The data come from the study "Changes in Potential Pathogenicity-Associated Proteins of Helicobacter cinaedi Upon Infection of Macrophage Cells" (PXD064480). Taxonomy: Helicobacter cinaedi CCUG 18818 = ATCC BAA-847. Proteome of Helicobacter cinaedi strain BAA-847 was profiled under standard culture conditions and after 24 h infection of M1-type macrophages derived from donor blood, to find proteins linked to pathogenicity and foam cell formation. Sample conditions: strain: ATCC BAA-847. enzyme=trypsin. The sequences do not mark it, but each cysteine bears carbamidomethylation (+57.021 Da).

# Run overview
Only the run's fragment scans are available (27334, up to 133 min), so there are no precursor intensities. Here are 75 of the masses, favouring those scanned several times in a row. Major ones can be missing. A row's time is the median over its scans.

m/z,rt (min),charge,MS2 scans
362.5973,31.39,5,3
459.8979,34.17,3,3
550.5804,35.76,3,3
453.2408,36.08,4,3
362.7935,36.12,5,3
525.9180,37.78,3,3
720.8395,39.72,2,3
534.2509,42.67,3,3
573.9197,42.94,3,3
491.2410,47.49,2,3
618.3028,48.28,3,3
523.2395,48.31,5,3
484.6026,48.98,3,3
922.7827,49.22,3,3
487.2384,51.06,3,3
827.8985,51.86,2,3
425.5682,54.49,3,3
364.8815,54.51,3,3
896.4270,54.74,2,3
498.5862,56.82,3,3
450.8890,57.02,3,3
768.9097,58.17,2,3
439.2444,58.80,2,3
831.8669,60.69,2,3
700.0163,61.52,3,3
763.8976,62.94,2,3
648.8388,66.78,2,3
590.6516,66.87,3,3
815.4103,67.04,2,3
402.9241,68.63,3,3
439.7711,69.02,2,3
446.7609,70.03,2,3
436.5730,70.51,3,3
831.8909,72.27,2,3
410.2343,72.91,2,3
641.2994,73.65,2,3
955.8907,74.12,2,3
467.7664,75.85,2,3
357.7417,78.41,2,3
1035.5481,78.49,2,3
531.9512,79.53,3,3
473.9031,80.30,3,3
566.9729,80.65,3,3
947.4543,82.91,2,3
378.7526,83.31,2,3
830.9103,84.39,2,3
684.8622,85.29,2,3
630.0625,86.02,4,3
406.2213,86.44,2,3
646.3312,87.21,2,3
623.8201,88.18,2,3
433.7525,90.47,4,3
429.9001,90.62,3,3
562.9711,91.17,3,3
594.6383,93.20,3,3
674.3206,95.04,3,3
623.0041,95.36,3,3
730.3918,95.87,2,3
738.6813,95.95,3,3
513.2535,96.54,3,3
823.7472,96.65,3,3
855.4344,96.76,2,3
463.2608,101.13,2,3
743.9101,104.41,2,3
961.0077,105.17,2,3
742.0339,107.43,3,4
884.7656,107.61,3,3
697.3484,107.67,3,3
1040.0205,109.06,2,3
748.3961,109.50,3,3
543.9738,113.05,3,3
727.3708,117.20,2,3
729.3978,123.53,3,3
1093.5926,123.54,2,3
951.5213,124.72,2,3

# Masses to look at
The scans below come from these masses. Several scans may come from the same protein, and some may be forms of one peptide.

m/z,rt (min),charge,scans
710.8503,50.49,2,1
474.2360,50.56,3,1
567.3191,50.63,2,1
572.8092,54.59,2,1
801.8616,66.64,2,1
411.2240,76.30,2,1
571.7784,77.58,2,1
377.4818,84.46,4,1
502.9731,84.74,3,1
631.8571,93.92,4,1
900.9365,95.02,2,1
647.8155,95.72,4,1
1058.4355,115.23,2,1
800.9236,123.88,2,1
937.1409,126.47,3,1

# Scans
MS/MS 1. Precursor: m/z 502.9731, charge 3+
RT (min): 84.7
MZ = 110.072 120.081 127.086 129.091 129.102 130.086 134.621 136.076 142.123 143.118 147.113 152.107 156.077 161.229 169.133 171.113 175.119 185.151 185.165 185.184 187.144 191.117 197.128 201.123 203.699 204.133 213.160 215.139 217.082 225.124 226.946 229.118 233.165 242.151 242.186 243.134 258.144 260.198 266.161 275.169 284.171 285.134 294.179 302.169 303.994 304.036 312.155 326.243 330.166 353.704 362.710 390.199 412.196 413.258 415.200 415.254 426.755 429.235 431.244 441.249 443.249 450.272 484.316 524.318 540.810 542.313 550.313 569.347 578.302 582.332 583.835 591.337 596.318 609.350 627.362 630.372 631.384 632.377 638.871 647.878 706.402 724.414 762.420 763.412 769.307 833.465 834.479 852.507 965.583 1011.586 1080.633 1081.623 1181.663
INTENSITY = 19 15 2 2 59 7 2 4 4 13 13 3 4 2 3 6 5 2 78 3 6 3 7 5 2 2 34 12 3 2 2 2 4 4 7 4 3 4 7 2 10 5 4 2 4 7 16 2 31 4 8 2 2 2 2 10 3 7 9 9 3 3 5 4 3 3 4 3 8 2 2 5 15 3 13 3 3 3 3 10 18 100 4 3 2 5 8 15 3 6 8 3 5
Ions assigned: y1 147.113, y2 284.171, y3 431.244, y5 627.362, y6 724.414, y6^2+ 362.710, y7 852.507, y7^2+ 426.755, y8 965.583, y9^2+ 540.810, y10 1181.663, y10^2+ 591.337, y11^2+ 647.878, b2 213.160, b3 326.243, b5 542.313, y1-H2O 129.102, y1-NH3 130.086, y2-H2O 266.161, y10-H2O^2+ 582.332, y11-H2O^2+ 638.871, a2 185.165, PV-CO internal 169.133, LT-CO internal 187.144, PV internal 197.128, DI-CO internal 201.123, LT internal 215.139, TD internal 217.082, DI internal 229.118, IK internal 242.186, FH internal 285.134, PPV internal 294.179, LTD-H2O internal 312.155, LTD internal 330.166, VLTD internal 429.235, PPVF internal 441.249, LTDI internal 443.249, Imm-H 110.072, Imm-F 120.081
Likeliest peptide: IVLTDIKPPVFHK (0.99)
Source protein: HAD superfamily hydrolase (HCBAA847_1292, A0AAI8MMN8)

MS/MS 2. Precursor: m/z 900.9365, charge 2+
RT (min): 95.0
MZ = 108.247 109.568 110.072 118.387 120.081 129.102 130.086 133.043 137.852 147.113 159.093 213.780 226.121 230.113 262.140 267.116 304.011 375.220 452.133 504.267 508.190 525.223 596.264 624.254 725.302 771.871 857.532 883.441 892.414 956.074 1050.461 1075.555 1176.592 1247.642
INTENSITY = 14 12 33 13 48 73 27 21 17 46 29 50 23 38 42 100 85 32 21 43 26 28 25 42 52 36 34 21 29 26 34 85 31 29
Ions assigned: y1 147.113, y2 262.140, y3 375.220, y4 504.267, y9 1075.555, y10 1176.592, y11 1247.642, b5 624.254, b6 725.302, b9 1050.461, y1-H2O 129.102, y1-NH3 130.086, Imm-H 110.072, Imm-F 120.081, Imm-W 159.093
Likeliest peptide: WNDHATPVEFVELDK as its M+1 isotope (0.99)
Source protein: HAD superfamily hydrolase (HCBAA847_1292, A0AAI8MMN8)

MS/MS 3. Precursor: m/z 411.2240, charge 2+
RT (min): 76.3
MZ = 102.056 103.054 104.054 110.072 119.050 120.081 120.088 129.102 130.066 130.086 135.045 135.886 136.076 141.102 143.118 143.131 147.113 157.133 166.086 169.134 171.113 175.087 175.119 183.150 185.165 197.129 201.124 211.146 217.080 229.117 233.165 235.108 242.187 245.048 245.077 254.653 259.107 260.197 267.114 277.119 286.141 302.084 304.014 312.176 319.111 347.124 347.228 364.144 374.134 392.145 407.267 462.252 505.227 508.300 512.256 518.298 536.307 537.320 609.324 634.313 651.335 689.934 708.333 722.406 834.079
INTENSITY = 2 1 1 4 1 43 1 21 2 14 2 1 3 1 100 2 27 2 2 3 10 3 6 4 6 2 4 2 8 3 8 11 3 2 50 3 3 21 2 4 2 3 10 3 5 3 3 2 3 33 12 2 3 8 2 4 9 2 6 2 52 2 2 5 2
Ions assigned: y1 147.113, y2 260.197, y3 407.267, y4 536.307, y5 651.335, b2 171.113, b3 286.141, y1-H2O 129.102, y1-NH3 130.086, y2-H2O 242.187, y4-H2O 518.298, y5-NH3 634.313, a2 143.118, LD-CO internal 201.124, DE-CO internal 217.080, LD internal 229.117, DE internal 245.077, EF-H2O internal 259.107, EF internal 277.119, DEF-H2O internal 374.134, DEF internal 392.145, LDEF internal 505.227, Imm-E 102.056, Imm-F 120.081
Likeliest peptide: GLDEFIK (0.99)
Source protein: HAD superfamily hydrolase (HCBAA847_1292, A0AAI8MMN8)

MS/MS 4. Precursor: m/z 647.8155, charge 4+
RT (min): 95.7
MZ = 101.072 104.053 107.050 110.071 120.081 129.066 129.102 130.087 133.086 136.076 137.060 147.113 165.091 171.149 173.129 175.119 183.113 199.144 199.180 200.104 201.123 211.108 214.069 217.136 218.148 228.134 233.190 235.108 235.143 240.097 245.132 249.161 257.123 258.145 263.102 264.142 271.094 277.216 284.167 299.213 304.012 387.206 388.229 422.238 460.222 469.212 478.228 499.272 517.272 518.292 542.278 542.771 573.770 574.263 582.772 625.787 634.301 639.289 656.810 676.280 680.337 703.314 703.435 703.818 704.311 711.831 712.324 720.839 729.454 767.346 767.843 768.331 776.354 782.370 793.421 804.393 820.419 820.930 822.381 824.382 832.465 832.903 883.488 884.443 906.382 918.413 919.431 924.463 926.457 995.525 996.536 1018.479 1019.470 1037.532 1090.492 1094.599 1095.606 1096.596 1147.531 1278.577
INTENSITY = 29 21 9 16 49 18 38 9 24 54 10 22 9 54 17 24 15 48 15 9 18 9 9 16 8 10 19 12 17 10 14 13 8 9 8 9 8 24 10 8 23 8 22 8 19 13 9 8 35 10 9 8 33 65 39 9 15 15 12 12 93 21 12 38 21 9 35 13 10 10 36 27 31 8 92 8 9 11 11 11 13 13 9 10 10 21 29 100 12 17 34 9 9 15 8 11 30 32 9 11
Ions assigned: y1 175.119, y3 388.229, y4 517.272, y5 680.337, y6 793.421, y7 924.463, b2 228.134, b10^2+ 582.772, b12^2+ 712.324, b13^2+ 776.354, b14^2+ 832.903, b2-NH3 211.108, b6-H2O 768.331, b7-NH3 906.382, b8-H2O 1018.479, b8-NH3 1019.470, b9-NH3 1090.492, b10-H2O^2+ 573.770, b10-NH3^2+ 574.263, b11-H2O^2+ 639.289, b12-H2O^2+ 703.314, b12-NH3^2+ 703.818, b13-H2O^2+ 767.346, b13-NH3^2+ 767.843, b14-NH3^2+ 824.382, a1 101.072, AG internal 129.066, IM-CO internal 217.136, IM internal 245.132, QQ internal 257.123, Imm-M 104.053, Imm-H 110.071, Imm-Y 136.076
Likeliest peptide: QVEEHYHLAGMQQIMLYENVR (0.99)
Source protein: HAD superfamily hydrolase (HCBAA847_1292, A0AAI8MMN8)

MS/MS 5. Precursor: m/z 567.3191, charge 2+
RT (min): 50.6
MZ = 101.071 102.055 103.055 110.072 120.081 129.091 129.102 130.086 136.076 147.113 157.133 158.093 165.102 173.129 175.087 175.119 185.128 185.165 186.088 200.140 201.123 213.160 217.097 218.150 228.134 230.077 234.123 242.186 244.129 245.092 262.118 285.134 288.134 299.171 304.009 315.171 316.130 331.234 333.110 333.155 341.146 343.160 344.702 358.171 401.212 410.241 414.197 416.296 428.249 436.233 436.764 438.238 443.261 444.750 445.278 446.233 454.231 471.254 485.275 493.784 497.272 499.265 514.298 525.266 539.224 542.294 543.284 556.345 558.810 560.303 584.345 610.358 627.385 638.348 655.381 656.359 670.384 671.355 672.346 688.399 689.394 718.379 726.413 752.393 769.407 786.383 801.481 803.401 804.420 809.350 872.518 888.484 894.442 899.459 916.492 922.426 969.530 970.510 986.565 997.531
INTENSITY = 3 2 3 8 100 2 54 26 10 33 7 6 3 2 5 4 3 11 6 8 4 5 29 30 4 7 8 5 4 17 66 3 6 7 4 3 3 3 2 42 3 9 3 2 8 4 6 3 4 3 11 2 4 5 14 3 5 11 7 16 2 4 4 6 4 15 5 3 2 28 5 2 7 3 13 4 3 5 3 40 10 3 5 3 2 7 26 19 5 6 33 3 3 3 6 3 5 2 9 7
Ions assigned: none made
Likeliest peptide: none found

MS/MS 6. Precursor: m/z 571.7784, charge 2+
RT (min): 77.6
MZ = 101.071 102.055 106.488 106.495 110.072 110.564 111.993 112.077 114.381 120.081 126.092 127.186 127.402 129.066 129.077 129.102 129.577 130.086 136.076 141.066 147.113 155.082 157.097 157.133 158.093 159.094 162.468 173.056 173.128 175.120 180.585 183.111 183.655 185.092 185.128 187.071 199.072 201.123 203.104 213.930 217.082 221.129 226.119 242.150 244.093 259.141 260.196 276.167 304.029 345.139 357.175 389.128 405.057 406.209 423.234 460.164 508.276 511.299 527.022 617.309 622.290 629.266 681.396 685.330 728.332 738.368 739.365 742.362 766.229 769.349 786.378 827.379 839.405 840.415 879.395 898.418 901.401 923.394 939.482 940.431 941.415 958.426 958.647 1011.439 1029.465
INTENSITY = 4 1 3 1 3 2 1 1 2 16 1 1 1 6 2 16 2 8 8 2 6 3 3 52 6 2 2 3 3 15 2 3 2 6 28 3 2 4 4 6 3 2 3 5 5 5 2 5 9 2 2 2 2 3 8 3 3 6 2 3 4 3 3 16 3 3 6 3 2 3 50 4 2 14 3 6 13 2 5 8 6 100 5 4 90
Ions assigned: y1 175.120, y2 276.167, y3 423.234, y5 685.330, y6 786.378, y7 901.401, y8 958.426, y9 1029.465, b2 185.128, b3 242.150, b4 357.175, y1-NH3 158.093, y2-NH3 259.141, y3-NH3 406.209, y6-NH3 769.349, a2 157.133, AG-CO internal 101.071, AG internal 129.066, GD internal 173.056, DT-H2O internal 199.072, DT internal 217.082, AGD internal 244.093, AGDT internal 345.139, GDTD internal 389.128, Imm-F 120.081
Likeliest peptide: IAGDTDFFTR (0.99)
Source protein: Glycosyltransferase, group 2 family protein (HCBAA847_0324, A0AAI8QGB7)

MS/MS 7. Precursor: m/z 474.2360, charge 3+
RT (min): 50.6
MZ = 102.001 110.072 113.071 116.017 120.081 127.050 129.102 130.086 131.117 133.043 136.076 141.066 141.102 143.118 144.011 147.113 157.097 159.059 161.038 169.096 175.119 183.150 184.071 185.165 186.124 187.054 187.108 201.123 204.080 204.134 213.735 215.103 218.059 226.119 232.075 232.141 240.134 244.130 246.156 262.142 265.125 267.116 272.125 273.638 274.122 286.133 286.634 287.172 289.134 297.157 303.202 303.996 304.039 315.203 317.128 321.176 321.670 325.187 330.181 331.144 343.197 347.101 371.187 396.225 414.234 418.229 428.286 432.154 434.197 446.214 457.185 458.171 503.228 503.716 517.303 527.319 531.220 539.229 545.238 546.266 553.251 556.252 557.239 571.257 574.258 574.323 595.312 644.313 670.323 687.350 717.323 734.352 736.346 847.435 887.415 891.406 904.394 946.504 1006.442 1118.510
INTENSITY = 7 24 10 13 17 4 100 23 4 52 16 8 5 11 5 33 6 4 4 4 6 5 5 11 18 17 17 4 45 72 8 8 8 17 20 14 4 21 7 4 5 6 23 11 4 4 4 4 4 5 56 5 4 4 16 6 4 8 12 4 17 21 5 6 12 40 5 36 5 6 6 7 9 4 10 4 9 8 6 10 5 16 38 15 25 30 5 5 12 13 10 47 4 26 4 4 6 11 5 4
Ions assigned: y1 147.113, y2 204.134, y3 303.202, y4 418.229, y5 517.303, y6 574.323, y7 734.352, y8 847.435, y9 946.504, y11^2+ 595.312, b2 232.075, b3 347.101, b5 574.258, b6 687.350, b8 904.394, b10 1118.510, y1-H2O 129.102, y1-NH3 130.086, y2-H2O 186.124, y2-NH3 187.108, y7-NH3 717.323, b4-H2O 457.185, b4-NH3 458.171, b5-H2O 556.252, b5-NH3 557.239, b6-NH3 670.323, a1 133.043, a2 204.080, GV internal 157.097, VD internal 215.103, CG internal 218.059, DK internal 244.130, GVD internal 272.125, IC internal 274.122, CGV internal 317.128, ICG internal 331.144, DKV internal 343.197, ADKV internal 414.234, CGVD internal 432.154
Likeliest peptide: CADKVICGVDVGK (0.99)
Source protein: HAD superfamily hydrolase (HCBAA847_1292, A0AAI8MMN8)

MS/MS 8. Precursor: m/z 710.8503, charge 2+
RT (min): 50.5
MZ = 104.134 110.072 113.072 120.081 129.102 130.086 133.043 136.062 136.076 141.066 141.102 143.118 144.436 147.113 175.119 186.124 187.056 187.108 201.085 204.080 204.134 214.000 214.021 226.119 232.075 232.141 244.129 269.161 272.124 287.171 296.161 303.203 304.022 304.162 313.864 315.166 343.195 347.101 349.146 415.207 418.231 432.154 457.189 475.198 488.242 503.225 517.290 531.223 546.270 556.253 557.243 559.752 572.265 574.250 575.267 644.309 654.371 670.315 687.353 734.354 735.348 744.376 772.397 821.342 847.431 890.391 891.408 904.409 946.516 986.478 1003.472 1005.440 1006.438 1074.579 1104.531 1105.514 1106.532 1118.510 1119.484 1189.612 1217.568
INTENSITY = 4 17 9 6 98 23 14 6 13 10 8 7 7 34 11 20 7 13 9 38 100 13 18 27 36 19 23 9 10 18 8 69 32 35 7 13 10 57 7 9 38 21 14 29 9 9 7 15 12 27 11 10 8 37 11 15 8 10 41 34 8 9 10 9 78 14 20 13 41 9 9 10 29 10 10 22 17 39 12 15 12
Same neutral mass as scan 7, at another charge and at about the same time. Recurring here: scan 7's y1, y2, y3, y4, y5, y7, y8 and y9.
Ions assigned: y1 147.113, y2 204.134, y3 303.203, y4 418.231, y5 517.290, y7 734.354, y8 847.431, y9 946.516, y11 1189.612, b2 232.075, b3 347.101, b4 475.198, b6 687.353, b8 904.409, b9 1003.472, b10 1118.510, b10^2+ 559.752, b11 1217.568, y1-H2O 129.102, y1-NH3 130.086, y2-H2O 186.124, y2-NH3 187.108, b4-H2O 457.189, b5-H2O 556.253, b5-NH3 557.243, b6-NH3 670.315, a1 133.043, a2 204.080, DK internal 244.129, GVD internal 272.124, ADK internal 315.166, DKV internal 343.195, CGVD internal 432.154
Likeliest peptide: CADKVICGVDVGK (0.99)
Source protein: HAD superfamily hydrolase (HCBAA847_1292, A0AAI8MMN8)

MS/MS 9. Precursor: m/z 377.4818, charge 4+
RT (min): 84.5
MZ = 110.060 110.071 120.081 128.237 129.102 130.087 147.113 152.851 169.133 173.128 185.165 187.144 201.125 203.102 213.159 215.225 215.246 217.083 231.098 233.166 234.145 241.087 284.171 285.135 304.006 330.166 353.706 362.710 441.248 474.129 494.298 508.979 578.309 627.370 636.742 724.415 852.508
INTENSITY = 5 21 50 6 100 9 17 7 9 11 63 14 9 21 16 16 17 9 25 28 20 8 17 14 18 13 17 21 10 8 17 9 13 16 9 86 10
The same neutral mass as scan 1, at another charge and at about the same time. Shared peaks include that scan's b2, y1, y2, y6, y6^2+ and y7.
Ions assigned: y1 147.113, y2 284.171, y6 724.415, y6^2+ 362.710, y7 852.508, b2 213.159, y1-H2O 129.102, y1-NH3 130.087, a2 185.165, TD internal 217.083, FH internal 285.135, LTD internal 330.166, PPVF internal 441.248, PPVFH internal 578.309, Imm-H 110.071, Imm-F 120.081
Likeliest peptide: IVLTDIKPPVFHK (0.99)
Source protein: HAD superfamily hydrolase (HCBAA847_1292, A0AAI8MMN8)

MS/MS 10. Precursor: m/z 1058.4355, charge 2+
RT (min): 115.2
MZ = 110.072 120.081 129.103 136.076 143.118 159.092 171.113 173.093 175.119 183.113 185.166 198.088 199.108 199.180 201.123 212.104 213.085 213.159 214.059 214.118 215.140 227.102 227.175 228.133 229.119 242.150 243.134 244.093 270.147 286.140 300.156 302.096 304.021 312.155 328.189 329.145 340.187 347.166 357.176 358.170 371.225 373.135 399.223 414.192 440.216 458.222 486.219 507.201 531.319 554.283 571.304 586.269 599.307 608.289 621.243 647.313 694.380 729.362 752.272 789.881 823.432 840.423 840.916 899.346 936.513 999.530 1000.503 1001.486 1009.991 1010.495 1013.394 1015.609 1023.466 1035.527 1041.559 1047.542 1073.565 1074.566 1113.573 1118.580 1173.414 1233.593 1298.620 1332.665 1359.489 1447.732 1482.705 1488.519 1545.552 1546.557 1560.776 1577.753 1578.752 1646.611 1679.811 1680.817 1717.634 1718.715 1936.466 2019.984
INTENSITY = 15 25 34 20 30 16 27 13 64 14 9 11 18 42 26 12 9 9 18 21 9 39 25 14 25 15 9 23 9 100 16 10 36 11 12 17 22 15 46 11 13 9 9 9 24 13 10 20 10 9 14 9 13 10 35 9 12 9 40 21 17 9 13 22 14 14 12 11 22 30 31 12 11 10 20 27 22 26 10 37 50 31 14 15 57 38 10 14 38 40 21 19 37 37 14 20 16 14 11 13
Ions assigned: y1 175.119, y3 347.166, y4 507.201, y5 621.243, y6 752.272, y7 899.346, y8 1013.394, y9 1173.414, y10 1359.489, y11 1488.519, y12 1545.552, y13 1646.611, y14 1717.634, b2 171.113, b3 286.140, b4 399.223, b6 571.304, a2 143.118, a4 371.225, DLA internal 300.156, Imm-F 120.081, Imm-W 159.092, y12 isotope 1546.557
Likeliest peptide: GIDLATGEWCNFMNCGDR (0.99)
Source protein: Glycosyltransferase, group 2 family protein (HCBAA847_0324, A0AAI8QGB7)

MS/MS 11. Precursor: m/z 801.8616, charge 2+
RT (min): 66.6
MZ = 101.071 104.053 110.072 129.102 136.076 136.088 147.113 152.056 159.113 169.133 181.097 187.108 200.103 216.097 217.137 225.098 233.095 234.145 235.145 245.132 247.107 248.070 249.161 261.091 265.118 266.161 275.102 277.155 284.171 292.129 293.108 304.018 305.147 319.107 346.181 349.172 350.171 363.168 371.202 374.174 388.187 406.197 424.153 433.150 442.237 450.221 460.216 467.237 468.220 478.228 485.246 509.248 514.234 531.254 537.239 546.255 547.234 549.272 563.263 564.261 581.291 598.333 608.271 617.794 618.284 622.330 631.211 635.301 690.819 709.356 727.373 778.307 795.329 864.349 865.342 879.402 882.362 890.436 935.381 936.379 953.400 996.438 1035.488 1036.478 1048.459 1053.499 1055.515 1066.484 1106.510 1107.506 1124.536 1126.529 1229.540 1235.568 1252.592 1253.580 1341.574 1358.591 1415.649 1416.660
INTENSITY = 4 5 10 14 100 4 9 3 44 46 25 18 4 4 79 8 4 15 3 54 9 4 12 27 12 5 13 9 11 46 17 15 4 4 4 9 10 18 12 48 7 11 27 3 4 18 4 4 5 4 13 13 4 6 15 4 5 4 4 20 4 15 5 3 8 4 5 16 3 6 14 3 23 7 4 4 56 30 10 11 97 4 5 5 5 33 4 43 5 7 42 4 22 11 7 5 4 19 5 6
Ions assigned: y1 147.113, y2 234.145, y3 349.172, y4 450.221, y5 564.261, y6 635.301, y7 795.329, y8 882.362, y9 953.400, y10 1066.484, y11 1229.540, y12 1358.591, b2 245.132, b3 374.174, b4 537.239, y1-H2O 129.102, y5-H2O 546.255, y5-NH3 547.234, y7-NH3 778.307, y8-H2O 864.349, y8-NH3 865.342, y9-H2O 935.381, y9-NH3 936.379, y12-NH3 1341.574, a2 217.137, a3 346.181, NT internal 216.097, ME-CO internal 233.095, SC internal 248.070, YI-CO internal 249.161, ME internal 261.091, YI internal 277.155, ASC internal 319.107, EYI-H2O internal 388.187, EYI internal 406.197, MEY internal 424.153, SCAN internal 433.150, Imm-M 104.053, Imm-Y 136.076
Likeliest peptide: IMEYIASCANTDSK (0.99)
Source protein: Glycosyltransferase, group 2 family protein (HCBAA847_0324, A0AAI8QGB7)

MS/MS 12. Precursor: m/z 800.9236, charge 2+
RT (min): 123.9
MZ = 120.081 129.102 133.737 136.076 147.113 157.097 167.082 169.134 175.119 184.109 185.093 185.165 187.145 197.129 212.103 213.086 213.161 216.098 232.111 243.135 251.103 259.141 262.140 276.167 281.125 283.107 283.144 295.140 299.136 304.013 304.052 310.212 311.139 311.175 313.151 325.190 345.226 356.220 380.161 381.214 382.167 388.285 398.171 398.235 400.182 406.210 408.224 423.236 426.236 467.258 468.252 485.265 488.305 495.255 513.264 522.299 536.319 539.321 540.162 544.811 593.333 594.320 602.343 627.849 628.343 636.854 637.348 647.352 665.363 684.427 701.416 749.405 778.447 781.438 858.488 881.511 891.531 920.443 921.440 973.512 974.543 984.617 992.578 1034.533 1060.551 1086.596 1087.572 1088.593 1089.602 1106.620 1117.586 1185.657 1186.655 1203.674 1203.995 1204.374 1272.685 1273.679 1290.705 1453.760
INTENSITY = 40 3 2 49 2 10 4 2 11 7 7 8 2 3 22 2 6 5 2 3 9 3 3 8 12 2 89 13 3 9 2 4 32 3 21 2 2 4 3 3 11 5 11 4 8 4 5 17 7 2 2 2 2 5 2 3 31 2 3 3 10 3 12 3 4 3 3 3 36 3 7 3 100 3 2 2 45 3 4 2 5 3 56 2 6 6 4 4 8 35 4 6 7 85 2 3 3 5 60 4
Ions assigned: y1 175.119, y2 276.167, y3 423.236, y4 536.319, y5 665.363, y6 778.447, y7 891.531, y8 992.578, y9 1106.620, y10 1203.674, y10^2+ 602.343, y11 1290.705, y12 1453.760, b2 311.139, b3 398.171, y2-NH3 259.141, y3-NH3 406.210, y5-H2O 647.352, y6-NH3^2+ 381.214, y9-NH3 1089.602, y9-H2O^2+ 544.811, y10-H2O 1185.657, y10-NH3 1186.655, y10-H2O^2+ 593.333, y11-H2O 1272.685, y11-NH3 1273.679, y11-H2O^2+ 636.854, y11-NH3^2+ 637.348, b3-H2O 380.161, a2 283.144, SP-CO internal 157.097, SP-H2O internal 167.082, PN-CO internal 184.109, SP internal 185.093, PN internal 212.103, NT internal 216.098, LE internal 243.135, YS internal 251.103, SPN-H2O internal 281.125, PNT-H2O internal 295.140, SPN internal 299.136, PNT internal 313.151, ILE internal 356.220, SPNT internal 400.182, PNTI internal 426.236, PNTIL internal 539.321, Imm-F 120.081, Imm-Y 136.076
Likeliest peptide: FYSPNTILELFTR (0.99)
Source protein: Glycosyltransferase, group 2 family protein (HCBAA847_0324, A0AAI8QGB7)

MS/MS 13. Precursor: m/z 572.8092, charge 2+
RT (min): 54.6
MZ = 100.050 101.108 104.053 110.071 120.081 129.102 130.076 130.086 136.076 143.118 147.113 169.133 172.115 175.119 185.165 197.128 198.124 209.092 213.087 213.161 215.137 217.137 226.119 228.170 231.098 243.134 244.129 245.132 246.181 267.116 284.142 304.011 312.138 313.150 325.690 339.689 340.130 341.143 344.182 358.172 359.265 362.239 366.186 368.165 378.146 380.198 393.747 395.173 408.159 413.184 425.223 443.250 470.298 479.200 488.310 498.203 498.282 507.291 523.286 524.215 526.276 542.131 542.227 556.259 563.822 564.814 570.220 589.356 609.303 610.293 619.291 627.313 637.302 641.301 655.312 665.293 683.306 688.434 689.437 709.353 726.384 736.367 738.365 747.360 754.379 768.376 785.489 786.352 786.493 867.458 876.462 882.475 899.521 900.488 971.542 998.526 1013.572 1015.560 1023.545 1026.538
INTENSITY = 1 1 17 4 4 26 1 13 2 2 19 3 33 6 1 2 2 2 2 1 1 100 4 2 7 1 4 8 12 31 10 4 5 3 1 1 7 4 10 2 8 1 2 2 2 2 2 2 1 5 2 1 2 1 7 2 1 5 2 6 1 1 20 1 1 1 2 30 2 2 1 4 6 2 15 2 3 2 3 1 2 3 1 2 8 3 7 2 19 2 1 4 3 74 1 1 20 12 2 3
Ions assigned: none made
Likeliest peptide: no peptide assigned

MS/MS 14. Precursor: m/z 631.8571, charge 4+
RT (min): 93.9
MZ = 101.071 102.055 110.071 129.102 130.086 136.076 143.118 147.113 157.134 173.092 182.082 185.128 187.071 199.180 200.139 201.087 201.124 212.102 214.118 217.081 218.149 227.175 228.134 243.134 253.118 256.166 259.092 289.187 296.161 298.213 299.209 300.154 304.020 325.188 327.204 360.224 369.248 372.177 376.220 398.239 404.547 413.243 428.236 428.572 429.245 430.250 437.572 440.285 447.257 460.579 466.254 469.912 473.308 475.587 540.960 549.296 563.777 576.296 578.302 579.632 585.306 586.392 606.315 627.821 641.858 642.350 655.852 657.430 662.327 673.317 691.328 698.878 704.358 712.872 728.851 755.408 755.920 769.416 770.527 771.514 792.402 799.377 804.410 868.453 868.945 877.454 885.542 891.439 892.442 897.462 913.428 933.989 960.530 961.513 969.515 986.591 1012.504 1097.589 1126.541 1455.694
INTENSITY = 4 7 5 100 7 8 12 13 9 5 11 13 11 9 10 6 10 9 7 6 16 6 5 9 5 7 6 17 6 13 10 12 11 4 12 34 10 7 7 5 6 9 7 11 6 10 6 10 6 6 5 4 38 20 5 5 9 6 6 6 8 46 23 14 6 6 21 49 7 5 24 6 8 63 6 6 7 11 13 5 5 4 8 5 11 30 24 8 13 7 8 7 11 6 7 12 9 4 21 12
Ions assigned: none made
Likeliest peptide: no reliable match

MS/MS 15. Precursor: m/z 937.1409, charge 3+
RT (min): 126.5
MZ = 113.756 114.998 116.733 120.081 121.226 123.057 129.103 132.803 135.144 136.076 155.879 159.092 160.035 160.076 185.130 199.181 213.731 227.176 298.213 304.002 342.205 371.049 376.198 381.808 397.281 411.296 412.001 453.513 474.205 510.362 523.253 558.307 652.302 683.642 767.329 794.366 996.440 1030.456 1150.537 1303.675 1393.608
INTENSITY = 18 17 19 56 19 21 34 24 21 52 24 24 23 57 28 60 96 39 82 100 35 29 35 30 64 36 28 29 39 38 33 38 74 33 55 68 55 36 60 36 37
Ions assigned: y3 376.198, y4 523.253, y5 652.302, y6 767.329, y8 996.440, y11 1393.608, y19^2+ 1150.537, b2 227.176, b3 298.213, b4 411.296, b5 510.362, a2 199.181, LA internal 185.130, LAIV internal 397.281, Imm-F 120.081, Imm-Y 136.076
Likeliest peptide: ILAIVPPNIQEDISYFTQN(deam)EFSNR (0.90)
Source protein: HAD superfamily hydrolase (HCBAA847_1292, A0AAI8MMN8)

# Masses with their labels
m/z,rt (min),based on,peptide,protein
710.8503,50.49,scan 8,CADKVICGVDVGK,HAD superfamily hydrolase (A0AAI8MMN8)
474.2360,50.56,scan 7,CADKVICGVDVGK,HAD superfamily hydrolase (A0AAI8MMN8)
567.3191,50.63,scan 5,no label,-
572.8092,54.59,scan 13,no label,-
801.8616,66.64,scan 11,IMEYIASCANTDSK,"Glycosyltransferase, group 2 family protein (A0AAI8QGB7)"
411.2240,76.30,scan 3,GLDEFIK,HAD superfamily hydrolase (A0AAI8MMN8)
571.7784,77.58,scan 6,IAGDTDFFTR,"Glycosyltransferase, group 2 family protein (A0AAI8QGB7)"
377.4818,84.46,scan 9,IVLTDIKPPVFHK,HAD superfamily hydrolase (A0AAI8MMN8)
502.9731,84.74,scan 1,IVLTDIKPPVFHK,HAD superfamily hydrolase (A0AAI8MMN8)
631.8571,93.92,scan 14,no label,-
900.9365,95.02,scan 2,WNDHATPVEFVELDK as its M+1 isotope,HAD superfamily hydrolase (A0AAI8MMN8)
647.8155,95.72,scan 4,QVEEHYHLAGMQQIMLYENVR,HAD superfamily hydrolase (A0AAI8MMN8)
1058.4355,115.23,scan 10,GIDLATGEWCNFMNCGDR,"Glycosyltransferase, group 2 family protein (A0AAI8QGB7)"
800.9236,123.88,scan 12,FYSPNTILELFTR,"Glycosyltransferase, group 2 family protein (A0AAI8QGB7)"
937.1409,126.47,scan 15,ILAIVPPNIQEDISYFTQN(deam)EFSNR,HAD superfamily hydrolase (A0AAI8MMN8)

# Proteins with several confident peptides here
- Scans 1, 2, 3, 4, 7, 8, 9 and 15: 6 peptides of HAD superfamily hydrolase (HCBAA847_1292, A0AAI8MMN8). These scans cover residues 28-42, 82-94, 175-195, 276-282, 293-316 and 384-396 of its 402 residues.
- Scans 6, 10, 11 and 12: 4 peptides of Glycosyltransferase, group 2 family protein (HCBAA847_0324, A0AAI8QGB7). These scans cover residues 51-64, 103-133 and 204-213 of its 298 residues.